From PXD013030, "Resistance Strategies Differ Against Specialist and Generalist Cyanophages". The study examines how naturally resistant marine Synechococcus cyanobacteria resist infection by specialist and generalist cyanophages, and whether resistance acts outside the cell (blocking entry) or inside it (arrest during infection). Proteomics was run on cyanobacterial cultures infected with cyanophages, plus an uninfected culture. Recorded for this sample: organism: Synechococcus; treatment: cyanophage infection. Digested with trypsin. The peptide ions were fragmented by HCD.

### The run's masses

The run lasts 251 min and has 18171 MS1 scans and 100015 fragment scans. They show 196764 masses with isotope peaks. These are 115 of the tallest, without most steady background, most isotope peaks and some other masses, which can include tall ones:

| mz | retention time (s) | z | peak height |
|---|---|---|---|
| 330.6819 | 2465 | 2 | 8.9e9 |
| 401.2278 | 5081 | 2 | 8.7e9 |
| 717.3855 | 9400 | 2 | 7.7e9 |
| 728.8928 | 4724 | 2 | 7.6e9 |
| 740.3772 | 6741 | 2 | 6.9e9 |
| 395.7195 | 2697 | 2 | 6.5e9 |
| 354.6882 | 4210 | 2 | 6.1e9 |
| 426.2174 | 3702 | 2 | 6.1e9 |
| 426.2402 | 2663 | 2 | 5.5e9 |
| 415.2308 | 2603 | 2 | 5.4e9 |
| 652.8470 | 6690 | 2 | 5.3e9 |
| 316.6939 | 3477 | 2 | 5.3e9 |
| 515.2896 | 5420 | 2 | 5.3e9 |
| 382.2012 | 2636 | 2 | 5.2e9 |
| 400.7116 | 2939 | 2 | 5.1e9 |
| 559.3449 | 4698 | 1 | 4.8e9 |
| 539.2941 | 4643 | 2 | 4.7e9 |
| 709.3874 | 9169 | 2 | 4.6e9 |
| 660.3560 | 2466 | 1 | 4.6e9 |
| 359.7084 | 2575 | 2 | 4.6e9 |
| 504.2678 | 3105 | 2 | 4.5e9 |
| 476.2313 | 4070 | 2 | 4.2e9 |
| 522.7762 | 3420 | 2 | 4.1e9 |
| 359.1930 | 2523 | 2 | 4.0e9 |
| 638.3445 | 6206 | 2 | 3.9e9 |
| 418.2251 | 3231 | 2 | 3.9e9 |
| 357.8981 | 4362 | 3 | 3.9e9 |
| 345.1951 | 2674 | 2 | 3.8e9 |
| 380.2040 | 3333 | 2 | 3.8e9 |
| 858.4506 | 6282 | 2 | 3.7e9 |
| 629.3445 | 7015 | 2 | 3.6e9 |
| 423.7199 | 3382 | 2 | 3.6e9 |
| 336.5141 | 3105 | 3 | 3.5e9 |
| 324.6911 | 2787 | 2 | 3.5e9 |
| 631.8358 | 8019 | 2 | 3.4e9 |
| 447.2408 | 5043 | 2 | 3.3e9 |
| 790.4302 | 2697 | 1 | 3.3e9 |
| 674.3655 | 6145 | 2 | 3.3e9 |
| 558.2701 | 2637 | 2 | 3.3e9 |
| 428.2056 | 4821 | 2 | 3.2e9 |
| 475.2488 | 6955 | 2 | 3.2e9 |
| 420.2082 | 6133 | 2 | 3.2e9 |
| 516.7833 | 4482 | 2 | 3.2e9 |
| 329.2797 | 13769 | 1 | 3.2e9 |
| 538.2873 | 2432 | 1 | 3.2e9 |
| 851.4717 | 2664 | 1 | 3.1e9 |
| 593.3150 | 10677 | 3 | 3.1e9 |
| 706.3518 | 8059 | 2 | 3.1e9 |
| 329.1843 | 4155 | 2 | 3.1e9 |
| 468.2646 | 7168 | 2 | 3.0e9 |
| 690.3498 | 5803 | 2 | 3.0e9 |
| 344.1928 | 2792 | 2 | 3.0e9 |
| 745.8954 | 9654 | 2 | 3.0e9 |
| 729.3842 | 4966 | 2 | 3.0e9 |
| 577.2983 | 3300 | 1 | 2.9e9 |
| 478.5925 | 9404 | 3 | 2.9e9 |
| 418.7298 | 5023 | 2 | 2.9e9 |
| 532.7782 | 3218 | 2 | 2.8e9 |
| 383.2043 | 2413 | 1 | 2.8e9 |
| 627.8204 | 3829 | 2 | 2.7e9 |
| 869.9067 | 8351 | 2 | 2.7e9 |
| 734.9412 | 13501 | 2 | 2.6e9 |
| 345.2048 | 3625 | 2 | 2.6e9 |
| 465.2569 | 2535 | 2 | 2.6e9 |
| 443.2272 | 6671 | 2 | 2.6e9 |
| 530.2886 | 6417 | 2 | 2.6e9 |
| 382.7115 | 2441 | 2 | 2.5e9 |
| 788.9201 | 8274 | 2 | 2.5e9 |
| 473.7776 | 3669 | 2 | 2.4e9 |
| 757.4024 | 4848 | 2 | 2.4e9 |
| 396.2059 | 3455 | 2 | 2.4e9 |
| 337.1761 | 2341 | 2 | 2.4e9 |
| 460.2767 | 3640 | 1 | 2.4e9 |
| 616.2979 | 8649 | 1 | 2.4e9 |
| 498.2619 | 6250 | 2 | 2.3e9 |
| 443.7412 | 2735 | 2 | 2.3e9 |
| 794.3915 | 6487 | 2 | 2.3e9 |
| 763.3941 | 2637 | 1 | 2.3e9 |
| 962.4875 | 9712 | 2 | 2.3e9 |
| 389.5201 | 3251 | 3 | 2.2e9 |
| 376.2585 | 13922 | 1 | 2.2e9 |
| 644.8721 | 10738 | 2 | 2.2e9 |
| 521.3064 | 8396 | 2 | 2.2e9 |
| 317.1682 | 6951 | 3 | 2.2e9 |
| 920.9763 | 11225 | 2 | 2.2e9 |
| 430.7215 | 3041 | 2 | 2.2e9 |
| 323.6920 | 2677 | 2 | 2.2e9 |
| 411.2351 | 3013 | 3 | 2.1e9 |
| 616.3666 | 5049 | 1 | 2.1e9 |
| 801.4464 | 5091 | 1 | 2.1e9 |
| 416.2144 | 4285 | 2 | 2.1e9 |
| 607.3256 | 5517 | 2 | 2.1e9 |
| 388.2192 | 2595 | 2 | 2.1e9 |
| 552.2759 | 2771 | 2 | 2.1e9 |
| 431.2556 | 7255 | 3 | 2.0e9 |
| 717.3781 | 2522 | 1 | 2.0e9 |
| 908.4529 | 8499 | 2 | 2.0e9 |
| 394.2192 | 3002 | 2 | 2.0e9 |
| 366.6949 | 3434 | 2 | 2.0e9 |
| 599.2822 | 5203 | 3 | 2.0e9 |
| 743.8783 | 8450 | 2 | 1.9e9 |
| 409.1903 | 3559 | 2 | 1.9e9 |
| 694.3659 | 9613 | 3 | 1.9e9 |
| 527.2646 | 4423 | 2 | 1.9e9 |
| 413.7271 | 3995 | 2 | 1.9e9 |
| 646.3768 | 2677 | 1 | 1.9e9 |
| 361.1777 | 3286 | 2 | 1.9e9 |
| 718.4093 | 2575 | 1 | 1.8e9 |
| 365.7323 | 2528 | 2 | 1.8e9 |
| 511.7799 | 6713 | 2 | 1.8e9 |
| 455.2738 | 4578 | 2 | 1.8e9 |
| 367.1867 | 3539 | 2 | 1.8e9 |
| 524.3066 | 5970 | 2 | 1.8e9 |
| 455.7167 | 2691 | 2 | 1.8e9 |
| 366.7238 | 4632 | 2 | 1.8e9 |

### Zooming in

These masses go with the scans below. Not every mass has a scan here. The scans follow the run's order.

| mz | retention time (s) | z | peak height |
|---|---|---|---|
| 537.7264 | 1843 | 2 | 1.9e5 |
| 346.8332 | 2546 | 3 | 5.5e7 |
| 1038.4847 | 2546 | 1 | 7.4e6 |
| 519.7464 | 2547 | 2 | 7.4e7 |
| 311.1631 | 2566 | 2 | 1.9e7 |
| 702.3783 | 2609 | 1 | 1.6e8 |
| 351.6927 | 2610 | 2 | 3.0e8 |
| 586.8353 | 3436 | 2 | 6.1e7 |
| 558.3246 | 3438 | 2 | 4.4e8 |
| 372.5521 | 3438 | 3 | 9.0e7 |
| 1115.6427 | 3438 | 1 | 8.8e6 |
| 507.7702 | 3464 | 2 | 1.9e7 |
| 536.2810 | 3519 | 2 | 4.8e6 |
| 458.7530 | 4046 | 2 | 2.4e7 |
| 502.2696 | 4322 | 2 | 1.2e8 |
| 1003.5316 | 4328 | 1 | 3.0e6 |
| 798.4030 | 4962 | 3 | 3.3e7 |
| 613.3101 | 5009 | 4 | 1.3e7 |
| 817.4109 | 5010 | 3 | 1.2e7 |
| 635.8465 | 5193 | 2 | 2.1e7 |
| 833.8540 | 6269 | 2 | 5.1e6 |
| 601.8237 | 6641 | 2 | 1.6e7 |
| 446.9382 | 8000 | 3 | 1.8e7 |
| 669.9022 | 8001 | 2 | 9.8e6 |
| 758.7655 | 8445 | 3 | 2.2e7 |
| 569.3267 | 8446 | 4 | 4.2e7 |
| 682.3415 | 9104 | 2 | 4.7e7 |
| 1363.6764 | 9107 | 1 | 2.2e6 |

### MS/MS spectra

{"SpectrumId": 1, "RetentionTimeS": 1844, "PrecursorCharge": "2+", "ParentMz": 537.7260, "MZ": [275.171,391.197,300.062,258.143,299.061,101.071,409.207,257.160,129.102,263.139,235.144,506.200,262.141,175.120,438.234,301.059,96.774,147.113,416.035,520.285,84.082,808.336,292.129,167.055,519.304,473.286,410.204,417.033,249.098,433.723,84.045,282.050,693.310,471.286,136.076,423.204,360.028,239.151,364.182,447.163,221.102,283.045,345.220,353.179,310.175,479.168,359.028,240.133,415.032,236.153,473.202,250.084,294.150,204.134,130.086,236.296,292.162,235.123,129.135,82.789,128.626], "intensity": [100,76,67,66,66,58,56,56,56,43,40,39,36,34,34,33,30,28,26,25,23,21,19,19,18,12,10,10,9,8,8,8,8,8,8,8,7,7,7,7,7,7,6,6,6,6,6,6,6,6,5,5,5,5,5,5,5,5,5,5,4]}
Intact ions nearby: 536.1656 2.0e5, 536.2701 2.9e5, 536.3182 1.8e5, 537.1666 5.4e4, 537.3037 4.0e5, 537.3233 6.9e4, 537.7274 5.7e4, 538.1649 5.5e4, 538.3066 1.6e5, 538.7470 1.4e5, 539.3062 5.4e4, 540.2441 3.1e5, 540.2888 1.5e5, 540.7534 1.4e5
Match: unknown

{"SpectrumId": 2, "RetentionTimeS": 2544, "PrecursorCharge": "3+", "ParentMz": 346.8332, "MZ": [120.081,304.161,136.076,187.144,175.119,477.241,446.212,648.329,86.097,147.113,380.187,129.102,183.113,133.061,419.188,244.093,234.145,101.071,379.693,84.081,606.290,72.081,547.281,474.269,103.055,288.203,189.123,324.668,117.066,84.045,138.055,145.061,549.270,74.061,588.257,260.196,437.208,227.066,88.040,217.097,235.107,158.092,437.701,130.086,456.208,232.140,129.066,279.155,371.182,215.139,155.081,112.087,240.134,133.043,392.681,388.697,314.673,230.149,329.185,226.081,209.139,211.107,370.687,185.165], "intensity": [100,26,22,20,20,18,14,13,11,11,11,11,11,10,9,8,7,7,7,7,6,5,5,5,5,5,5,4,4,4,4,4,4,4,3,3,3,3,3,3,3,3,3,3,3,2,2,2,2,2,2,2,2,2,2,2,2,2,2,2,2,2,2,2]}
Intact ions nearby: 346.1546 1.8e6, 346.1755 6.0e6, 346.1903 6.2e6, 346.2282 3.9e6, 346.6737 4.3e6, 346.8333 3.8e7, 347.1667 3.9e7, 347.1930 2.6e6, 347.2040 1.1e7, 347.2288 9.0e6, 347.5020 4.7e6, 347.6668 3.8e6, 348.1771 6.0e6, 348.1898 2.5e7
Match: FDQTKDER
How sure: 0.99
Peaks accounted for: 74.061 -> immonium T; 84.045 -> immonium E-H2O; 84.081 -> immonium K-NH3; 88.040 -> immonium D; 101.071 -> immonium Q; 112.087 -> immonium R-NH3; 120.081 -> immonium F; 158.092 -> y1-NH3; 175.119 -> y1; 230.149 -> int TK; 235.107 -> a2; 244.093 -> int DQ; 304.161 -> y2; 324.668 -> y5++; 379.693 -> y6-H2O++; 380.187 -> y6-NH3++; 388.697 -> y6++; 419.188 -> y3; 437.208 -> y7-H2O++; 437.701 -> y7-NH3++; 446.212 -> y7++; 547.281 -> y4; 648.329 -> y5

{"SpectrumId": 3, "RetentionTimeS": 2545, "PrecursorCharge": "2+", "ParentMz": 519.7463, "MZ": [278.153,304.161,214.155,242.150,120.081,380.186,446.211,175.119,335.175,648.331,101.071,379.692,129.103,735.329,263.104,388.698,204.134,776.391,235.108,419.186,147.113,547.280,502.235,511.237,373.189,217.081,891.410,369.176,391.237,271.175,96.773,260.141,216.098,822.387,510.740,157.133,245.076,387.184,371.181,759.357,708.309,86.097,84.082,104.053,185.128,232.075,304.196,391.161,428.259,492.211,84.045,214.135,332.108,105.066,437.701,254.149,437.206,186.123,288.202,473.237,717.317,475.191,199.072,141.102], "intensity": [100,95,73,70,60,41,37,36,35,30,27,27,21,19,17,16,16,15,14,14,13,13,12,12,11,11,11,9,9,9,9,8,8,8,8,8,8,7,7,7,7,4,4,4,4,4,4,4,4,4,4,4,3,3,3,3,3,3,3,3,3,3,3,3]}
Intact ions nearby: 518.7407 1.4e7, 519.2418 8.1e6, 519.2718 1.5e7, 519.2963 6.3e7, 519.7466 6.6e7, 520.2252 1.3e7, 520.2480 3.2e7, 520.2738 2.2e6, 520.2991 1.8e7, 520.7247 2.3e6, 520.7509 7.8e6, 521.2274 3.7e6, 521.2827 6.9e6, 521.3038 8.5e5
The same neutral mass as scan 2, in a different charge state and at about the same time. Recurring here: that scan's y1, y2, y3, y4, y5, y6++ and y7++.
Match: FDQTKDER
How sure: 0.99
Peaks accounted for: 84.045 -> immonium E-H2O; 84.082 -> immonium K-NH3; 101.071 -> immonium Q; 120.081 -> immonium F; 175.119 -> y1; 217.081 -> int DE-CO; 235.108 -> a2; 245.076 -> int DE; 263.104 -> b2; 304.161 -> y2; 379.692 -> y6-H2O++; 380.186 -> y6-NH3++; 388.698 -> y6++; 391.161 -> b3; 419.186 -> y3; 437.206 -> y7-H2O++; 437.701 -> y7-NH3++; 446.211 -> y7++; 473.237 -> int DQTK; 492.211 -> b4; 510.740 -> parent-H2O++; 511.237 -> parent-NH3++; 547.280 -> y4; 648.331 -> y5; 717.317 -> b6-H2O; 735.329 -> b6; 759.357 -> y6-NH3; 776.391 -> y6; 891.410 -> y7

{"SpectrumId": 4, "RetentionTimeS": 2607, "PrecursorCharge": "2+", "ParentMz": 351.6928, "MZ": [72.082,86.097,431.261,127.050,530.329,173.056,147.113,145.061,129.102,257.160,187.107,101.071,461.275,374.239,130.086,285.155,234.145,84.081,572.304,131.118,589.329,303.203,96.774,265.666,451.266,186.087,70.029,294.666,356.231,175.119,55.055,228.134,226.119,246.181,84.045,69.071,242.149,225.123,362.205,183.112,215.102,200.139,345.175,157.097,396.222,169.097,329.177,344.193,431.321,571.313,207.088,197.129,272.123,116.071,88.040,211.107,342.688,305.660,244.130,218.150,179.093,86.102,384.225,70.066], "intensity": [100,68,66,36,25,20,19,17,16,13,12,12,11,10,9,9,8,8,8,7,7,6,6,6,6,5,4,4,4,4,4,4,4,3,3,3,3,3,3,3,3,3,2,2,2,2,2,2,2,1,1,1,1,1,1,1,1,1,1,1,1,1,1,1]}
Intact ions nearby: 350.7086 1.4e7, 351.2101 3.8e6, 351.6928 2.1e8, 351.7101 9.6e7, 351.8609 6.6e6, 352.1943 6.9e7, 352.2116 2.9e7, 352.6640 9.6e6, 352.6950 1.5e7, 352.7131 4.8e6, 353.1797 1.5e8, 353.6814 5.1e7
Match: GDVGAGVK
How sure: 0.99
Peaks accounted for: 72.082 -> immonium V; 84.081 -> immonium K-NH3; 88.040 -> immonium D; 129.102 -> y1-H2O; 130.086 -> y1-NH3; 145.061 -> a2; 147.113 -> y1; 157.097 -> int VG; 173.056 -> b2; 186.087 -> int GAG; 187.107 -> int DV-CO; 215.102 -> int DV; 228.134 -> int VGA; 244.130 -> a3; 246.181 -> y2; 265.666 -> y6++; 272.123 -> b3; 285.155 -> int VGAG; 303.203 -> y3; 342.688 -> parent-H2O++; 356.231 -> y4-H2O; 374.239 -> y4; 431.261 -> y5; 530.329 -> y6

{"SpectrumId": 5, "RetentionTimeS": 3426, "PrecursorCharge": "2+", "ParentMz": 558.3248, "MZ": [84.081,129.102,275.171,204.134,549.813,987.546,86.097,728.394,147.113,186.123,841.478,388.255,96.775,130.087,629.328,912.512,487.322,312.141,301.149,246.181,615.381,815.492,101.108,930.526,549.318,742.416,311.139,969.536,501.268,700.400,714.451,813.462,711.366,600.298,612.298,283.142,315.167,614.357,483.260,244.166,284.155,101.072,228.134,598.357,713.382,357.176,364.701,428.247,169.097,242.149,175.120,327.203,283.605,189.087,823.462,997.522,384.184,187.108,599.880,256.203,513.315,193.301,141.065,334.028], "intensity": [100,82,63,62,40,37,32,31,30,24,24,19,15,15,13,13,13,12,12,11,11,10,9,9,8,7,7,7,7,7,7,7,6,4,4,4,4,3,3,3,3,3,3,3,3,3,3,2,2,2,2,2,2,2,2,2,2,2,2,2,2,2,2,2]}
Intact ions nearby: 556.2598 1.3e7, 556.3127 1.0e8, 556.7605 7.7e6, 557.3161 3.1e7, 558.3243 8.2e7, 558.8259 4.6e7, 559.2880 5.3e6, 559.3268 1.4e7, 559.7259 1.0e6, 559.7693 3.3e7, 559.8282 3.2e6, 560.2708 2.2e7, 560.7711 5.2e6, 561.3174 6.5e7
Match: KGDTVQVIAGK
How sure: 0.99
Peaks accounted for: 84.081 -> immonium K-NH3; 86.097 -> immonium L/I; 101.072 -> immonium Q; 101.108 -> a1; 129.102 -> y1-H2O; 130.087 -> y1-NH3; 147.113 -> y1; 169.097 -> b2-NH3; 186.123 -> b2; 187.108 -> y2-NH3; 204.134 -> y2; 228.134 -> int VQ; 242.149 -> int IAG; 244.166 -> y5++; 275.171 -> y3; 283.142 -> b3-H2O; 301.149 -> b3; 315.167 -> b6++; 327.203 -> int VQV; 364.701 -> b7++; 384.184 -> b4-H2O; 388.255 -> y4; 428.247 -> int TVQV; 483.260 -> b5-H2O; 487.322 -> y5; 501.268 -> b5; 549.318 -> parent-H2O++; 549.813 -> parent-NH3++; 598.357 -> y6-NH3; 612.298 -> b6-NH3; 615.381 -> y6; 629.328 -> b6; 700.400 -> a7; 711.366 -> b7-NH3; 714.451 -> y7; 728.394 -> b7; 815.492 -> y8; 823.462 -> b8-H2O; 841.478 -> b8; 912.512 -> b9; 930.526 -> y9; 969.536 -> b10; 987.546 -> y10

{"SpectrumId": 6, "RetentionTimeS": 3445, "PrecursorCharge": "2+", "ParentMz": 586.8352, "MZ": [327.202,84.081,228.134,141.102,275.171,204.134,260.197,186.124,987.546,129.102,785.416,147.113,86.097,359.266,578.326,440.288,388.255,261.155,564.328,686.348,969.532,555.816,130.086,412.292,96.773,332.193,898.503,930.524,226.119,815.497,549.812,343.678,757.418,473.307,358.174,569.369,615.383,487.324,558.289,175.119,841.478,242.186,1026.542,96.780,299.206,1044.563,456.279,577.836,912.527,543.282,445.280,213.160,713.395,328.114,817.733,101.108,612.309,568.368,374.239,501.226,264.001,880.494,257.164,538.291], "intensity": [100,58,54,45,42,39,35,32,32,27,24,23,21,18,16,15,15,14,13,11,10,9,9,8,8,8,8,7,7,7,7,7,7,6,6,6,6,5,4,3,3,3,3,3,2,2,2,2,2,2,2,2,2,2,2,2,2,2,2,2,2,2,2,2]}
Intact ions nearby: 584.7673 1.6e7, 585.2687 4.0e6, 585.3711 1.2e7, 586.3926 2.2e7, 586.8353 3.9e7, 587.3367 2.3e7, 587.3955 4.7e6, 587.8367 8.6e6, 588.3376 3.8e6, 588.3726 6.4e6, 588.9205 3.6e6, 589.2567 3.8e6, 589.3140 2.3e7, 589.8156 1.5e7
Match: K[+57.0215]GDTVQVIAGK
How sure: 0.40
Other contenders: [+57.0215]-KGDTVQVIAGK (0.30); none of these (0.30)
These differ only in where the modification sits.
Peaks accounted for, assuming the first: 84.081 -> immonium K-NH3; 86.097 -> immonium L/I; 101.108 -> immonium K; 129.102 -> y1-H2O; 130.086 -> y1-NH3; 147.113 -> y1; 186.124 -> y2-H2O; 204.134 -> y2; 226.119 -> b2-NH3; 275.171 -> y3; 327.202 -> int VQV; 343.678 -> b6++; 358.174 -> b3; 388.255 -> y4; 440.288 -> int VQVI; 487.324 -> y5; 558.289 -> b5; 578.326 -> parent-NH3++; 615.383 -> y6; 686.348 -> b6; 757.418 -> a7; 785.416 -> b7; 815.497 -> y8; 880.494 -> b8-H2O; 898.503 -> b8; 930.524 -> y9; 969.532 -> b9; 987.546 -> y10

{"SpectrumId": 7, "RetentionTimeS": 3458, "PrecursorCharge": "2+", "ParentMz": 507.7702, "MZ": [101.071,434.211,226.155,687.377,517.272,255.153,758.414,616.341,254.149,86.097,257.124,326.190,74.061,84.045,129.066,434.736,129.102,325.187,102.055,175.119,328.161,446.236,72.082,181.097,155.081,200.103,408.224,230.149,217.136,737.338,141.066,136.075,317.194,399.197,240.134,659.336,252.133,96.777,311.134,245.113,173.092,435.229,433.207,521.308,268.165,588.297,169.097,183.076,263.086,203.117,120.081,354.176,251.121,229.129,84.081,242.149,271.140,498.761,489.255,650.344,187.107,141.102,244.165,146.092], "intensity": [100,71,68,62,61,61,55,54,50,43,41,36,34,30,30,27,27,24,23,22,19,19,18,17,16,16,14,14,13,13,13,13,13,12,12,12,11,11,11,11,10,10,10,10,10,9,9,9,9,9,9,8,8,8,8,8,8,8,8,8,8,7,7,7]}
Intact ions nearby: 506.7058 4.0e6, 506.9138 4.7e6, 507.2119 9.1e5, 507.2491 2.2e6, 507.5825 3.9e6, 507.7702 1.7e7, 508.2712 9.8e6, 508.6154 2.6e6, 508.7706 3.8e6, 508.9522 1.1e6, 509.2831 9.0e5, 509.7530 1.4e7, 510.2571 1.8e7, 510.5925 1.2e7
Match: GAQAAVAEAAR
How sure: 0.99
Peaks accounted for: 72.082 -> immonium V; 84.045 -> immonium E-H2O; 101.071 -> a2; 102.055 -> immonium E; 129.066 -> b2; 175.119 -> y1; 200.103 -> int AQ; 229.129 -> a3; 242.149 -> int AAV; 257.124 -> b3; 271.140 -> int AQA; 311.134 -> b4-NH3; 317.194 -> y3; 328.161 -> b4; 399.197 -> b5; 434.736 -> y9-H2O++; 435.229 -> y9-NH3++; 446.236 -> y4; 498.761 -> parent-H2O++; 517.272 -> y5; 616.341 -> y6; 687.377 -> y7; 758.414 -> y8

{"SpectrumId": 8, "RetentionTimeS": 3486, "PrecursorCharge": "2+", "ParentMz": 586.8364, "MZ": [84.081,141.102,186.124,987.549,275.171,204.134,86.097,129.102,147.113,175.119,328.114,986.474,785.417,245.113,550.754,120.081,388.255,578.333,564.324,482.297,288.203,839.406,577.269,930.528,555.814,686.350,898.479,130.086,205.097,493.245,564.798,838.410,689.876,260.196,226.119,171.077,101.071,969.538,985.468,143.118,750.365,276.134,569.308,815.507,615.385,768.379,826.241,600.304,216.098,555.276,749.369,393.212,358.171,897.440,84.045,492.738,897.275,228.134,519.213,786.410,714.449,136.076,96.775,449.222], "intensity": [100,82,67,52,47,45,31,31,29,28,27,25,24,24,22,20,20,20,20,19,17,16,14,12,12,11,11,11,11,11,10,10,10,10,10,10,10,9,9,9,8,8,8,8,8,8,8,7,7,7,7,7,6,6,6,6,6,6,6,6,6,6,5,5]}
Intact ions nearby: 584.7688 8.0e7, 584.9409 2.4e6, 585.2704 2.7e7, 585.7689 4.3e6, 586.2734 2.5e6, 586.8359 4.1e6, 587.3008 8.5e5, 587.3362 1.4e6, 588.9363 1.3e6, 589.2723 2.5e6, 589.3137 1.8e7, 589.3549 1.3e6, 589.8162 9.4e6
Match: [+57.0215]-KGDTVQVIAGK
How sure: 0.50
Other contenders: K[+57.0215]GDTVQVIAGK (0.40)
These differ only in where the modification sits.
Peaks accounted for, assuming the first: 84.045 -> immonium Q-NH3; 84.081 -> immonium K-NH3; 86.097 -> immonium L/I; 101.071 -> immonium Q; 129.102 -> y1-H2O; 130.086 -> y1-NH3; 147.113 -> y1; 186.124 -> b1; 204.134 -> y2; 226.119 -> b2-NH3; 275.171 -> y3; 358.171 -> b3; 388.255 -> y4; 393.212 -> b7++; 615.385 -> y6; 686.350 -> b6; 714.449 -> y7; 768.379 -> b7-NH3; 785.417 -> b7; 815.507 -> y8; 930.528 -> y9; 969.538 -> b9; 987.549 -> y10

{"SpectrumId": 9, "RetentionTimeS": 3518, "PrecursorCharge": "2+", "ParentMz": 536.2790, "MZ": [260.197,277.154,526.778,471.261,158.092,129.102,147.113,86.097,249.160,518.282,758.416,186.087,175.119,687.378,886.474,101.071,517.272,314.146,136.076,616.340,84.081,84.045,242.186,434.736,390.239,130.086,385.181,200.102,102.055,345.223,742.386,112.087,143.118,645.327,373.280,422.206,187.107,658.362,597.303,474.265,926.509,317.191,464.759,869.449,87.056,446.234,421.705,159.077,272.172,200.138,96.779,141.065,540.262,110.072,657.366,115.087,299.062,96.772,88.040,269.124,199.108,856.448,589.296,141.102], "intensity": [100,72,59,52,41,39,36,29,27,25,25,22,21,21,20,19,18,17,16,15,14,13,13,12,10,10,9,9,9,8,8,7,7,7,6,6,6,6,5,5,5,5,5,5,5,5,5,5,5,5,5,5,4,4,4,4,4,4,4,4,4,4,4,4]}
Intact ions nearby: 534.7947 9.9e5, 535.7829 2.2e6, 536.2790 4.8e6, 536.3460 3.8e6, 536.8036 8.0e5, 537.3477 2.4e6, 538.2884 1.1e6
Against scan 7, the neutral mass is about 57.02 Da heavier. The peaks in common include scan 7's y1, y3, y4, y5, y6, y7 and y8. Shifted by that mass: that scan's b2 to 186.087, b3 to 314.146, b4 to 385.181.
Match: [+57.0215]-GAQAAVAEAAR
How sure: 0.65
Other contenders: none of these (0.35)
Peaks accounted for: 84.045 -> immonium E-H2O; 87.056 -> a1; 101.071 -> immonium Q; 102.055 -> immonium E; 112.087 -> immonium R-NH3; 158.092 -> a2; 175.119 -> y1; 186.087 -> b2; 314.146 -> b3; 317.191 -> y3; 385.181 -> b4; 434.736 -> y9-H2O++; 446.234 -> y4; 517.272 -> y5; 616.340 -> y6; 687.378 -> y7; 758.416 -> y8; 869.449 -> y9-NH3; 886.474 -> y9

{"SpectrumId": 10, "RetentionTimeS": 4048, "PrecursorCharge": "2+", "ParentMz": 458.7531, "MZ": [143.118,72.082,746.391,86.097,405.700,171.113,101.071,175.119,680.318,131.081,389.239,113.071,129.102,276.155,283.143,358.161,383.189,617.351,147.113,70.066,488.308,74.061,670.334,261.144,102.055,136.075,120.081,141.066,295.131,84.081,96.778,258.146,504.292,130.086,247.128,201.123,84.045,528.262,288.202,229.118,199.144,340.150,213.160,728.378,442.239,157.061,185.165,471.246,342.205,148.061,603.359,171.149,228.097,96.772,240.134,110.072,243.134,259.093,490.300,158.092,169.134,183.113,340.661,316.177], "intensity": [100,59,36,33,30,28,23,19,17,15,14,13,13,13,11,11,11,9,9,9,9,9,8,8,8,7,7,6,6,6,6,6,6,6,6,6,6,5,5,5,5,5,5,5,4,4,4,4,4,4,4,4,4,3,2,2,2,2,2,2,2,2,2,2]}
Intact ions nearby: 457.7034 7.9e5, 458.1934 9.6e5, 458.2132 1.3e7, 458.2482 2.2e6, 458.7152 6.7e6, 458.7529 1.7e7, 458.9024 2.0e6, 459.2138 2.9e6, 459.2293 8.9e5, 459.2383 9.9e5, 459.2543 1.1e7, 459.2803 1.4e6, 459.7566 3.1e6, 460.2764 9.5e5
Match: AVEEVIEK
How sure: 0.99
Peaks accounted for: 72.082 -> immonium V; 84.045 -> immonium E-H2O; 84.081 -> immonium K-NH3; 86.097 -> immonium L/I; 102.055 -> immonium E; 129.102 -> y1-H2O; 130.086 -> y1-NH3; 143.118 -> a2; 147.113 -> y1; 171.113 -> b2; 185.165 -> int VI-CO; 201.123 -> int VE-CO; 213.160 -> int VI; 229.118 -> int VE; 243.134 -> int IE; 258.146 -> y2-H2O; 259.093 -> int EE; 276.155 -> y2; 340.150 -> int VEE-H2O; 342.205 -> int EVI; 358.161 -> int VEE; 389.239 -> y3; 471.246 -> int EEVI; 488.308 -> y4; 528.262 -> b5; 617.351 -> y5; 728.378 -> y6-H2O; 746.391 -> y6

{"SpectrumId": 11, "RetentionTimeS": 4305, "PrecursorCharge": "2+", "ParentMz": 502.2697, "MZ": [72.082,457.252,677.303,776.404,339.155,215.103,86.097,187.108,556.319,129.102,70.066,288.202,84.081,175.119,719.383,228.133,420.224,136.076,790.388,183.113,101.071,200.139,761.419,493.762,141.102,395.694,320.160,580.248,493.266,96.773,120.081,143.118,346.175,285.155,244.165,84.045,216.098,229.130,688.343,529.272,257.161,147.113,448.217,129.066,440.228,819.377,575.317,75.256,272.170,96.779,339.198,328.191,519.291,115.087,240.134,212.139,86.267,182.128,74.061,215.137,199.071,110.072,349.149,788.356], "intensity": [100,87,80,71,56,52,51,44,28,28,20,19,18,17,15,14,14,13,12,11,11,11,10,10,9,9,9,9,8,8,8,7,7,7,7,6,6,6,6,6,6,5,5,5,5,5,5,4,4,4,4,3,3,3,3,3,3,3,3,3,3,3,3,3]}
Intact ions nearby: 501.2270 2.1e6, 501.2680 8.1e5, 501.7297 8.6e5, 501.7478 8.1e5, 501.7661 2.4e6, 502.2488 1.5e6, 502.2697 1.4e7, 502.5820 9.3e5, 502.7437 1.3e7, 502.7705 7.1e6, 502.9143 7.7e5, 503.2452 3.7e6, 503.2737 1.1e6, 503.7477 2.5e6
Match: AGVGYVPQGR
How sure: 0.99
Peaks accounted for: 70.066 -> immonium P; 72.082 -> immonium V; 84.045 -> immonium Q-NH3; 101.071 -> a2; 129.066 -> b2; 136.076 -> immonium Y; 175.119 -> y1; 200.139 -> a3; 228.133 -> b3; 257.161 -> a4; 285.155 -> b4; 320.160 -> int VGY; 420.224 -> a5; 440.228 -> y4-NH3; 448.217 -> b5; 457.252 -> y4; 493.266 -> parent-H2O++; 493.762 -> parent-NH3++; 529.272 -> b6-H2O; 556.319 -> y5; 719.383 -> y6; 776.404 -> y7

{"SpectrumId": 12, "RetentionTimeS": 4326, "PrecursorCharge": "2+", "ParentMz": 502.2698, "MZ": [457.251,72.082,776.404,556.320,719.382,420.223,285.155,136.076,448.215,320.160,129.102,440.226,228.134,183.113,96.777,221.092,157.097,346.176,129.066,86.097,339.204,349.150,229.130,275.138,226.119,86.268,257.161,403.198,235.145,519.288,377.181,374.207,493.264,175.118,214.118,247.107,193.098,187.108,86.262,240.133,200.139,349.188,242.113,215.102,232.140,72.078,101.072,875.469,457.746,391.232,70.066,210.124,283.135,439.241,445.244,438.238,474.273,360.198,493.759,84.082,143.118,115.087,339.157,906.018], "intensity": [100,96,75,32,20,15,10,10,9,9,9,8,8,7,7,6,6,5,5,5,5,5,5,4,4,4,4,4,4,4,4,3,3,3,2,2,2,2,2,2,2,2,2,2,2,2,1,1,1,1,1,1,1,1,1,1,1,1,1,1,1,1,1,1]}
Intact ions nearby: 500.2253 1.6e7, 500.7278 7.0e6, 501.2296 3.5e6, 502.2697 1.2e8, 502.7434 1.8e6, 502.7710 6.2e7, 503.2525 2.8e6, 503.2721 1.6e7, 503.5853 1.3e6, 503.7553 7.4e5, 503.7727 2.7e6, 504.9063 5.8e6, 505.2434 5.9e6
Same precursor as scan 11 and at about the same time. The peaks in common include scan 11's b3, b4, b5, y1, y4, y5, y6 and y7.
Match: AGVGYVPQGR
How sure: 0.99
Peaks accounted for: 70.066 -> immonium P; 72.082 -> immonium V; 101.072 -> a2; 129.066 -> b2; 129.102 -> int GV-CO; 136.076 -> immonium Y; 157.097 -> int GV; 175.118 -> y1; 193.098 -> int GY-CO; 200.139 -> a3; 210.124 -> b3-H2O; 214.118 -> int GVG; 221.092 -> int GY; 226.119 -> int PQ; 228.134 -> b3; 232.140 -> y2; 257.161 -> a4; 285.155 -> b4; 320.160 -> int VGY; 360.198 -> y3; 377.181 -> int GVGY; 420.223 -> a5; 438.238 -> y8++; 439.241 -> y4-H2O; 440.226 -> y4-NH3; 448.215 -> b5; 457.251 -> y4; 493.264 -> parent-H2O++; 493.759 -> parent-NH3++; 556.320 -> y5; 719.382 -> y6; 776.404 -> y7; 875.469 -> y8

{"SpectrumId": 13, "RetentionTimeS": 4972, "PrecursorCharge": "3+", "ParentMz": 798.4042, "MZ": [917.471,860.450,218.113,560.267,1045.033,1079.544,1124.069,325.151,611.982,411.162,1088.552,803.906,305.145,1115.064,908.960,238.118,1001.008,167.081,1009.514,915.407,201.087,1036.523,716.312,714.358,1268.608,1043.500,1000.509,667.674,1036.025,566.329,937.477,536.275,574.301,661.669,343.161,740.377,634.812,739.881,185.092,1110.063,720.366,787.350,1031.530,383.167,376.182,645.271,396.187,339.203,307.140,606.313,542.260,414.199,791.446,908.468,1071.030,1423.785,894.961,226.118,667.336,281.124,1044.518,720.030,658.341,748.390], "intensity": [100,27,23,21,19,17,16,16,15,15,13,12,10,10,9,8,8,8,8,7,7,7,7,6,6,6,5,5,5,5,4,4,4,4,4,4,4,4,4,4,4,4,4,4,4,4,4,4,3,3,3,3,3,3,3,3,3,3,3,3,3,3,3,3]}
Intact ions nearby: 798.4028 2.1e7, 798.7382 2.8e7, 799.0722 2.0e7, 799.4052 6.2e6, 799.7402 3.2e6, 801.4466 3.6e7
Match: GSEHPHAAQKPQPLQLNPSASAQ
How sure: 0.99
Peaks accounted for: 167.081 -> int PS-H2O; 185.092 -> int PS; 201.087 -> y2-NH3; 218.113 -> y2; 226.118 -> int PQ; 305.145 -> y3; 339.203 -> int QPL; 343.161 -> int PSAS; 376.182 -> y4; 383.167 -> a4; 411.162 -> b4; 414.199 -> int PSASA; 542.260 -> y6-H2O; 560.267 -> y6; 566.329 -> int PLQLN; 634.812 -> b12++; 645.271 -> b6; 716.312 -> b7; 739.881 -> b14++; 740.377 -> b14++ 13C; 787.350 -> b8; 803.906 -> b15++; 860.450 -> b16++; 908.468 -> b17-H2O++; 908.960 -> b17-NH3++; 915.407 -> b9; 917.471 -> b17++; 1000.509 -> b19-H2O++; 1001.008 -> b19-NH3++; 1009.514 -> b19++; 1036.025 -> b20-H2O++; 1036.523 -> b20-NH3++; 1043.500 -> b10; 1045.033 -> b20++; 1079.544 -> b21-H2O++; 1088.552 -> b21++; 1115.064 -> b22-H2O++; 1124.069 -> b22++; 1268.608 -> b12

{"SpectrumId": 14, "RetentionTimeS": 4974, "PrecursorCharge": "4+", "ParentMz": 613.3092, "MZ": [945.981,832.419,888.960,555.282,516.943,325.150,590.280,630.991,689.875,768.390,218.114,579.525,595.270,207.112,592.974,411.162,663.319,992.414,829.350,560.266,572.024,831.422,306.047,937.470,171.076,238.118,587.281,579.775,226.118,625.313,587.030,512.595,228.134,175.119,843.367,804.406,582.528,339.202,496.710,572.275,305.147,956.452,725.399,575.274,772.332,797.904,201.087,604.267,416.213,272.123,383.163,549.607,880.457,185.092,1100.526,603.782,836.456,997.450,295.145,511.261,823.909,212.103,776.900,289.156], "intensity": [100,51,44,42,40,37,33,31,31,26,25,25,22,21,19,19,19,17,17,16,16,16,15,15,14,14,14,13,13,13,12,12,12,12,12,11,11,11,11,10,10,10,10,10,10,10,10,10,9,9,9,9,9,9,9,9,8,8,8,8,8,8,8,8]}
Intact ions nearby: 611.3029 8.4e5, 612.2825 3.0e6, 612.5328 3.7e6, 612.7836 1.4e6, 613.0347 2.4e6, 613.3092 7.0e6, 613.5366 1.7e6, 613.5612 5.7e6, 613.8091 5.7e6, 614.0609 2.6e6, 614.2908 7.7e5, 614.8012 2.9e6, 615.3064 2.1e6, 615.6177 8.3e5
Match: GSEHPH[+57.0215]AAQKPQPLQLNPSASAQ
How sure: 0.25
Other contenders: GSEHPHAAQK[+57.0215]PQPLQLNPSASAQ (0.10); none of these (0.65)
These differ only in where the modification sits.
Peaks accounted for, assuming the first: 185.092 -> int PS; 201.087 -> y2-NH3; 212.103 -> int NP; 218.114 -> y2; 226.118 -> int PQ; 228.134 -> int LN; 305.147 -> y3; 339.202 -> int QPL; 411.162 -> b4; 512.595 -> b14+++; 555.282 -> b15+++; 560.266 -> y6; 592.974 -> b16+++; 630.991 -> b17+++; 663.319 -> b12++; 768.390 -> b14++; 823.909 -> b15-NH3++; 832.419 -> b15++; 888.960 -> b16++; 937.470 -> b17-NH3++; 945.981 -> b17++; 1100.526 -> b10

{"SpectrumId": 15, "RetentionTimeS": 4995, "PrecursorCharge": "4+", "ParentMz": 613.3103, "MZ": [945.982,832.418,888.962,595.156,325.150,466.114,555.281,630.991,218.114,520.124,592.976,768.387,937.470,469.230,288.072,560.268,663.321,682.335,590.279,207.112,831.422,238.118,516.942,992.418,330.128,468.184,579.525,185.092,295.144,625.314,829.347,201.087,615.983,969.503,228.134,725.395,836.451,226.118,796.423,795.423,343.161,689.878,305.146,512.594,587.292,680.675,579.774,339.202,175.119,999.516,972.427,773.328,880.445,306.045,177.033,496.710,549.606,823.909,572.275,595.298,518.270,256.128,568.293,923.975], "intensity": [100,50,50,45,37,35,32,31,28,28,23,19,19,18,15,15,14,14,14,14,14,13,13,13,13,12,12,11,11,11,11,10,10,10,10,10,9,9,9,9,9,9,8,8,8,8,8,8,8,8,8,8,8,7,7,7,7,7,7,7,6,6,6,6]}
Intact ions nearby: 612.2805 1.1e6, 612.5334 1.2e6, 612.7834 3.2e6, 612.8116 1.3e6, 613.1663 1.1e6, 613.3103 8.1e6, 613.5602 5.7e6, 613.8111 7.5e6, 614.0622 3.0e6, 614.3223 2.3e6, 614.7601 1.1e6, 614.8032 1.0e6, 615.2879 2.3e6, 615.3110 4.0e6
Match: GSEH[+57.0215]PHAAQKPQPLQLNPSASAQ
How sure: 0.25
Other contenders: GSE[+57.0215]HPHAAQKPQPLQLNPSASAQ (0.05); none of these (0.70)
These differ only in where the modification sits.
Peaks accounted for, assuming the first: 185.092 -> int PS; 201.087 -> y2-NH3; 218.114 -> y2; 226.118 -> int PQ; 228.134 -> int LN; 238.118 -> int PSA-H2O; 256.128 -> int PSA; 305.146 -> y3; 339.202 -> int QPL; 343.161 -> int PSAS; 468.184 -> b4; 512.594 -> b14+++; 555.281 -> b15+++; 560.268 -> y6; 592.976 -> b16+++; 630.991 -> b17+++; 663.321 -> b12++; 768.387 -> b14++; 773.328 -> b7; 795.423 -> y15-NH3++; 823.909 -> b15-NH3++; 832.418 -> b15++; 880.445 -> b16-NH3++; 888.962 -> b16++; 937.470 -> b17-NH3++; 945.982 -> b17++; 972.427 -> b9

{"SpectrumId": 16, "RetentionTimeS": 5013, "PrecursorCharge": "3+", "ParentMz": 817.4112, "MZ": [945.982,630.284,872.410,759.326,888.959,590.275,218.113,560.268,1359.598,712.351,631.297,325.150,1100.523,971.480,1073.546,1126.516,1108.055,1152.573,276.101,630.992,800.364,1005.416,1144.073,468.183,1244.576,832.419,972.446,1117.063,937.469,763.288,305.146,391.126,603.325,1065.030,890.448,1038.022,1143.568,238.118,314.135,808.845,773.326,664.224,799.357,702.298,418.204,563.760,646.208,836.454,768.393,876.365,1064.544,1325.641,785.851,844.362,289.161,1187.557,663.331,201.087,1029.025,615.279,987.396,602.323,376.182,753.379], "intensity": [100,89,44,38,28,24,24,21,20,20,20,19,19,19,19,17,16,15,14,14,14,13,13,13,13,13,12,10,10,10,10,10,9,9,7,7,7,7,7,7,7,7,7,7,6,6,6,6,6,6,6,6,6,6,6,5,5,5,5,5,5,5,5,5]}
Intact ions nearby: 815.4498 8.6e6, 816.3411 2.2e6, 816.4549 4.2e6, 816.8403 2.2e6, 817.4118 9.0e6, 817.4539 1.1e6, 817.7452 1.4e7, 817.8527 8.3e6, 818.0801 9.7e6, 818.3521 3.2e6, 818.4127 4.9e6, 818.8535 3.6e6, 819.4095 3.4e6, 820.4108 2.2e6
Match: GSEH[+57.0215]PHAAQKPQPLQLNPSASAQ
How sure: 0.45
Other contenders: GSE[+57.0215]HPHAAQKPQPLQLNPSASAQ (0.15); [+57.0215]-GSEHPHAAQKPQPLQLNPSASAQ (0.05); none of these (0.35)
These differ only in where the modification sits.
Peaks accounted for, assuming the first: 201.087 -> y2-NH3; 218.113 -> y2; 305.146 -> y3; 376.182 -> y4; 468.183 -> b4; 560.268 -> y6; 663.331 -> b12++; 702.298 -> b6; 768.393 -> b14++; 773.326 -> b7; 832.419 -> b15++; 844.362 -> b8; 888.959 -> b16++; 937.469 -> b17-NH3++; 945.982 -> b17++; 1029.025 -> b19-H2O++; 1038.022 -> b19++; 1064.544 -> b20-H2O++; 1065.030 -> b20-NH3++; 1073.546 -> b20++; 1100.523 -> b10; 1108.055 -> b21-H2O++; 1117.063 -> b21++; 1143.568 -> b22-H2O++; 1144.073 -> b22-NH3++; 1152.573 -> b22++; 1325.641 -> b12

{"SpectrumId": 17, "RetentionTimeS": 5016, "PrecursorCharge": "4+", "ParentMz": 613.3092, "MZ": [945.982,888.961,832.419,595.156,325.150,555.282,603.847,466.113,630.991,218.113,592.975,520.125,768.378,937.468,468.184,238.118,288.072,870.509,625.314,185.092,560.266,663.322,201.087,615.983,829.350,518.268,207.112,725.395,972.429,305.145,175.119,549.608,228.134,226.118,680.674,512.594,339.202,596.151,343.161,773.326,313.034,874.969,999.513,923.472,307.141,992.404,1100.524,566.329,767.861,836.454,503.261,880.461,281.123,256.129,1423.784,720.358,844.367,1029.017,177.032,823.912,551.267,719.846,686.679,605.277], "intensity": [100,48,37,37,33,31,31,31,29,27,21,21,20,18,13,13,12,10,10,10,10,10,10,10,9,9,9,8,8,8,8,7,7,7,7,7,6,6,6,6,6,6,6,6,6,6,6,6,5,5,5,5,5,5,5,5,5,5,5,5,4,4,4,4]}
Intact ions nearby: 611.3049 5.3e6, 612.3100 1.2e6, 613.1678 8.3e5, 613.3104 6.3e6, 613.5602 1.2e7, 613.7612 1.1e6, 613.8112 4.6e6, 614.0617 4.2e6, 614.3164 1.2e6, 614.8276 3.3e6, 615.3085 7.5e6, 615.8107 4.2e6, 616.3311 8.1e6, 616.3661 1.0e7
Match: GSEH[+57.0215]PHAAQKPQPLQLNPSASAQ
How sure: 0.45
Other contenders: GSE[+57.0215]HPHAAQKPQPLQLNPSASAQ (0.15); [+57.0215]-GSEHPHAAQKPQPLQLNPSASAQ (0.10); none of these (0.30)
These differ only in where the modification sits.
Peaks accounted for, assuming the first: 185.092 -> int PS; 201.087 -> y2-NH3; 218.113 -> y2; 226.118 -> int PQ; 228.134 -> int LN; 238.118 -> int PSA-H2O; 256.129 -> int PSA; 305.145 -> y3; 339.202 -> int QPL; 343.161 -> int PSAS; 468.184 -> b4; 512.594 -> b14+++; 555.282 -> b15+++; 560.266 -> y6; 566.329 -> int PLQLN; 592.975 -> b16+++; 630.991 -> b17+++; 663.322 -> b12++; 773.326 -> b7; 823.912 -> b15-NH3++; 832.419 -> b15++; 844.367 -> b8; 874.969 -> y17++; 888.961 -> b16++; 937.468 -> b17-NH3++; 945.982 -> b17++; 972.429 -> b9; 1029.017 -> b19-H2O++; 1100.524 -> b10

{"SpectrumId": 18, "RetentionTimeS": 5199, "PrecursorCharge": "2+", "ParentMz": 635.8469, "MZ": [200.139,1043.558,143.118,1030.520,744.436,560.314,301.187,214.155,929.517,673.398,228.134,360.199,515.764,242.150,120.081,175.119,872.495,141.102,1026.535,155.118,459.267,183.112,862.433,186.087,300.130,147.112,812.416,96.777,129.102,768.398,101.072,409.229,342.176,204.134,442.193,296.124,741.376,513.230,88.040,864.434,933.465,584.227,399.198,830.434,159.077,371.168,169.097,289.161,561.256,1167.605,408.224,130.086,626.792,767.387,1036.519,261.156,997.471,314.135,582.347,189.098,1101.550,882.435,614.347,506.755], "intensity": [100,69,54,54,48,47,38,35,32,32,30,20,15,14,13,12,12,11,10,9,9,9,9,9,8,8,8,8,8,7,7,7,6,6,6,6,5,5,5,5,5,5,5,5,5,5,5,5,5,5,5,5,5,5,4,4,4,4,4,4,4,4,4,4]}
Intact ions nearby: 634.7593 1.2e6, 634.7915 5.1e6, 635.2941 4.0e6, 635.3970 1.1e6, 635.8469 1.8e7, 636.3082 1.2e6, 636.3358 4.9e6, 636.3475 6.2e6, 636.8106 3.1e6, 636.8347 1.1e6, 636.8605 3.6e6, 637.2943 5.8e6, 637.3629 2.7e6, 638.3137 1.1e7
Match: NINGQAITVANR
How sure: 0.99
Peaks accounted for: 101.072 -> immonium Q; 175.119 -> y1; 186.087 -> int GQ; 200.139 -> a2; 228.134 -> b2; 289.161 -> y2; 300.130 -> int NGQ; 342.176 -> b3; 360.199 -> y3; 371.168 -> int NGQA; 399.198 -> b4; 459.267 -> y4; 560.314 -> y5; 673.398 -> y6; 744.436 -> y7; 872.495 -> y8; 929.517 -> y9; 1026.535 -> y10-NH3; 1043.558 -> y10

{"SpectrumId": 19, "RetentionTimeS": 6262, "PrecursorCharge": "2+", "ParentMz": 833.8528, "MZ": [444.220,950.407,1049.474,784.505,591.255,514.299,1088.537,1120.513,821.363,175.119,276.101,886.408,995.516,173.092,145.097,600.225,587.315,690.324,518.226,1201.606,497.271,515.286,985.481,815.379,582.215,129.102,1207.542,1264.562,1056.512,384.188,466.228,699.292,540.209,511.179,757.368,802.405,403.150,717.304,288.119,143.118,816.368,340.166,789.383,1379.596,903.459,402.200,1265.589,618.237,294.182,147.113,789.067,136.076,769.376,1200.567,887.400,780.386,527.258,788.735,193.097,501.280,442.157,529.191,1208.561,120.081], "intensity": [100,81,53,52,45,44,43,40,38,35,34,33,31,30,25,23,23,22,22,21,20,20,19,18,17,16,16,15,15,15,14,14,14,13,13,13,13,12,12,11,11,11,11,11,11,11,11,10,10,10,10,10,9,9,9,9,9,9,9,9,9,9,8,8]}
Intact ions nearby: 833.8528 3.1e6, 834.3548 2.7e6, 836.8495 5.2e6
Match: TADDGSAVEMVM[+15.9949]PGDR
How sure: 0.99
Peaks accounted for: 145.097 -> a2; 173.092 -> b2; 175.119 -> y1; 288.119 -> b3; 442.157 -> b5-H2O; 444.220 -> y4; 527.258 -> y5-CH4SO; 529.191 -> b6-H2O; 591.255 -> y5; 600.225 -> b7-H2O; 618.237 -> b7; 690.324 -> y6; 699.292 -> b8-H2O; 717.304 -> b8; 757.368 -> y7-CH4SO; 821.363 -> y7; 886.408 -> y8-CH4SO; 950.407 -> y8; 985.481 -> y9-CH4SO; 1049.474 -> y9; 1056.512 -> y10-CH4SO; 1120.513 -> y10; 1200.567 -> y12-CH4SO; 1207.542 -> y11; 1264.562 -> y12; 1379.596 -> y13

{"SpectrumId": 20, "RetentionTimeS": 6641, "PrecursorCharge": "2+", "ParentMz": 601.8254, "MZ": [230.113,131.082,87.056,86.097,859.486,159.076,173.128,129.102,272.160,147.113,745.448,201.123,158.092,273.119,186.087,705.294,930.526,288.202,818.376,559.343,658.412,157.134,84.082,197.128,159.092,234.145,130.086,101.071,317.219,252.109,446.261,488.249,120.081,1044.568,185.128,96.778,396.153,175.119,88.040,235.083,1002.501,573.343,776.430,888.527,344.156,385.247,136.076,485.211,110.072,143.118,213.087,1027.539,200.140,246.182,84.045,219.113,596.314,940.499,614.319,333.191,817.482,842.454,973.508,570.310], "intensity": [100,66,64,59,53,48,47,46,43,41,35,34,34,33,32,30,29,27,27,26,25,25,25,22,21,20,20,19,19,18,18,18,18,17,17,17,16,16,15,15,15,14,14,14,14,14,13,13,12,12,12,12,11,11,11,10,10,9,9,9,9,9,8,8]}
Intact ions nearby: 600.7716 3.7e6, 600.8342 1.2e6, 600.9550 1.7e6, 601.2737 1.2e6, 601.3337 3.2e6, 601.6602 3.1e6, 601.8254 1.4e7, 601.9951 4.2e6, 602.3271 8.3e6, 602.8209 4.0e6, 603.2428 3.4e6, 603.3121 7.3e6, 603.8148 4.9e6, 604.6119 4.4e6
Match: SANANSVLEAVK
How sure: 0.99
Peaks accounted for: 84.045 -> immonium E-H2O; 84.082 -> immonium K-NH3; 86.097 -> immonium L/I; 87.056 -> immonium N; 129.102 -> y1-H2O; 130.086 -> y1-NH3; 131.082 -> a2; 147.113 -> y1; 159.076 -> b2; 246.182 -> y2; 273.119 -> b3; 317.219 -> y3; 344.156 -> b4; 446.261 -> y4; 559.343 -> y5; 658.412 -> y6; 745.448 -> y7; 842.454 -> y8-NH3; 859.486 -> y8; 930.526 -> y9; 1027.539 -> y10-NH3; 1044.568 -> y10

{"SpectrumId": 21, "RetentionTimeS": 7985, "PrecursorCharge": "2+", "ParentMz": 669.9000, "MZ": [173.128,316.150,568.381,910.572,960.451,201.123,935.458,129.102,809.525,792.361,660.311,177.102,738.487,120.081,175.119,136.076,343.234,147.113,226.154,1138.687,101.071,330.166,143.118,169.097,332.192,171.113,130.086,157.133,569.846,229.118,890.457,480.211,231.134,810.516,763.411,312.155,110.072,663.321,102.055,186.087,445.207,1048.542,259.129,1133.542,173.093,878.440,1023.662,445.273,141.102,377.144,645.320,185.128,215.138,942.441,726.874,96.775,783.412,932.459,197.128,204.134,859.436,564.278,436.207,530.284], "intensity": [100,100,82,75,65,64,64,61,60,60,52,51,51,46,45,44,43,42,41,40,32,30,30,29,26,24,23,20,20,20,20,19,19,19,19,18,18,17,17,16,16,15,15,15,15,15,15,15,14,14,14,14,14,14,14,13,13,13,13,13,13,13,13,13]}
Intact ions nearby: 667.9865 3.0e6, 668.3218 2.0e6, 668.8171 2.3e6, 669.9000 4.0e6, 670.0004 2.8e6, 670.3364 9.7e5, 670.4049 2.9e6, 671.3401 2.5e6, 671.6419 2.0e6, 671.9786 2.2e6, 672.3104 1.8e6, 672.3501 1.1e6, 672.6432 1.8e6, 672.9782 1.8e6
Match: SIDLTAGIPKPVK
How sure: 0.99
Peaks accounted for: 129.102 -> y1-H2O; 130.086 -> y1-NH3; 147.113 -> y1; 173.128 -> a2; 201.123 -> b2; 312.155 -> int DLT-H2O; 316.150 -> b3; 330.166 -> int DLT; 343.234 -> y3; 530.284 -> b5; 568.381 -> y5; 569.846 -> y11++; 738.487 -> y7; 809.525 -> y8; 910.572 -> y9; 1023.662 -> y10; 1138.687 -> y11

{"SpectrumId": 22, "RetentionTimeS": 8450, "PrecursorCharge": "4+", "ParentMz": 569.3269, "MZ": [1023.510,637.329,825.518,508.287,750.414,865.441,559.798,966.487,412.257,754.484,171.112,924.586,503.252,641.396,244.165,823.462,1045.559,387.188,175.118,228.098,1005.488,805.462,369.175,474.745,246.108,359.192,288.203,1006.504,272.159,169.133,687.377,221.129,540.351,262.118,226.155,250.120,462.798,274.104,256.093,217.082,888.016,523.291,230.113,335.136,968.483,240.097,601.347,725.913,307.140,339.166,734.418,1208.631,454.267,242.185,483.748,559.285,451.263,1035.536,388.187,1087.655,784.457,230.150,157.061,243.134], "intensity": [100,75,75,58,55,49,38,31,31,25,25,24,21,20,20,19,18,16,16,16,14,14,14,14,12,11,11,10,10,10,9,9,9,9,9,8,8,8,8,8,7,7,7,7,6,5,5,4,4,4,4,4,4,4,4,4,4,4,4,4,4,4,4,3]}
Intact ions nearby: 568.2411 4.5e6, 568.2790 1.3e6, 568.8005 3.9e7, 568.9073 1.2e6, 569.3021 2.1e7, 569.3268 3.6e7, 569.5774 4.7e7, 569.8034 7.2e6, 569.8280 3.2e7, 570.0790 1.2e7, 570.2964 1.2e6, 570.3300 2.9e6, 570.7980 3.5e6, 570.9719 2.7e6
Match: AASSAIKPVTFNYVALTKPAPK
How sure: 0.99
Peaks accounted for: 226.155 -> y2-H2O; 228.098 -> int ASS-H2O; 230.113 -> b3; 244.165 -> y2; 246.108 -> int ASS; 272.159 -> int SAI; 359.192 -> int SSAI; 388.187 -> b5; 412.257 -> y4; 462.798 -> y9++; 540.351 -> y5; 559.285 -> int PVTFN; 601.347 -> y11++; 641.396 -> y6; 754.484 -> y7; 823.462 -> y15++; 825.518 -> y8; 924.586 -> y9; 1087.655 -> y10

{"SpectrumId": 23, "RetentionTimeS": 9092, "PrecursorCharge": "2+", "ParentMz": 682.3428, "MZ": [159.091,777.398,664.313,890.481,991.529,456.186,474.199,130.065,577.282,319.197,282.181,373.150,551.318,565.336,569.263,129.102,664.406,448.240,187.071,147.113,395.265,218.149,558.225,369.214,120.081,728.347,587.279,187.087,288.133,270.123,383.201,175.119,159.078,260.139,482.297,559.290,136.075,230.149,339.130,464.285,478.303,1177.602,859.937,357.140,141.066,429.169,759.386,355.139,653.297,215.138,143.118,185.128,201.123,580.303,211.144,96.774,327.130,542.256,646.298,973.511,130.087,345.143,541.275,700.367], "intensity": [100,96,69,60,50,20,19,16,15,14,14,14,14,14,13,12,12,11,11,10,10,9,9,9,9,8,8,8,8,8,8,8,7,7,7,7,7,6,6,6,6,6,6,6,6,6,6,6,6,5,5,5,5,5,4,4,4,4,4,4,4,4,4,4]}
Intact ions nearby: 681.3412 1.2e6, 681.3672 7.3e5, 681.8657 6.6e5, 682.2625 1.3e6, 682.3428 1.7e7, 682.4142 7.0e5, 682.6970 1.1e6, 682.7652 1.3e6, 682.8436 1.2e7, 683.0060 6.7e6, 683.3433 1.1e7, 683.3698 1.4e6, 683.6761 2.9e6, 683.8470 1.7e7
Match: ADWTLLSEETAK
How sure: 0.99
Peaks accounted for: 129.102 -> y1-H2O; 130.087 -> y1-NH3; 147.113 -> y1; 159.078 -> a2; 159.091 -> immonium W; 187.071 -> b2; 201.123 -> y2-NH3; 215.138 -> int TL; 218.149 -> y2; 260.139 -> int WT-CO; 270.123 -> int WT-H2O; 288.133 -> int WT; 319.197 -> y3; 355.139 -> b3-H2O; 373.150 -> b3; 448.240 -> y4; 456.186 -> b4-H2O; 474.199 -> b4; 559.290 -> a5; 577.282 -> y5; 580.303 -> y10-H2O++; 587.279 -> b5; 646.298 -> y6-H2O; 664.313 -> y6; 700.367 -> b6; 759.386 -> y7-H2O; 777.398 -> y7; 890.481 -> y8; 973.511 -> y9-H2O; 991.529 -> y9; 1177.602 -> y10

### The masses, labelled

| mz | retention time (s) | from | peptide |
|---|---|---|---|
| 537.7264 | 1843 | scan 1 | unknown |
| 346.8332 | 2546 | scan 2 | FDQTKDER |
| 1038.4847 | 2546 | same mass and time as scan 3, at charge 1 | FDQTKDER |
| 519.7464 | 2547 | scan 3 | FDQTKDER |
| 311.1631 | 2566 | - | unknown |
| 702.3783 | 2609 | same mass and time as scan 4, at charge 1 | GDVGAGVK |
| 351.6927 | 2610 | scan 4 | GDVGAGVK |
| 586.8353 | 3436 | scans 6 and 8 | [+57.0215]-KGDTVQVIAGK (site uncertain) |
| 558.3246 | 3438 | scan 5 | KGDTVQVIAGK |
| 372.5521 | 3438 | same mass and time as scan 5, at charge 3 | KGDTVQVIAGK |
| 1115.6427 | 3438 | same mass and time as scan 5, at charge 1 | KGDTVQVIAGK |
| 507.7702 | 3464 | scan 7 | GAQAAVAEAAR |
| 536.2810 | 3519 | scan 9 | [+57.0215]-GAQAAVAEAAR (uncertain) |
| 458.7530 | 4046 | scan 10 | AVEEVIEK |
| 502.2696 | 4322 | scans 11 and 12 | AGVGYVPQGR |
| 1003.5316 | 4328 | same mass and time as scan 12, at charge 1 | AGVGYVPQGR |
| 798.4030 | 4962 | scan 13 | GSEHPHAAQKPQPLQLNPSASAQ |
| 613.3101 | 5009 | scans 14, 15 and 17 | GSEH[+57.0215]PHAAQKPQPLQLNPSASAQ (only a guess) |
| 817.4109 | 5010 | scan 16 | GSEH[+57.0215]PHAAQKPQPLQLNPSASAQ (only a guess) |
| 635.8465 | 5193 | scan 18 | NINGQAITVANR |
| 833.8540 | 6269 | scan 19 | TADDGSAVEMVM[+15.9949]PGDR |
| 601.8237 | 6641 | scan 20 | SANANSVLEAVK |
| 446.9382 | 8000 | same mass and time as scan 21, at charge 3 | SIDLTAGIPKPVK |
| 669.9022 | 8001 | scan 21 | SIDLTAGIPKPVK |
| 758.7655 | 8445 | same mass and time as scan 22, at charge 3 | AASSAIKPVTFNYVALTKPAPK |
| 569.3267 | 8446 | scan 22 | AASSAIKPVTFNYVALTKPAPK |
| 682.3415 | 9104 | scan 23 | ADWTLLSEETAK |
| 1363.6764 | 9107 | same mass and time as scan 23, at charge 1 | ADWTLLSEETAK |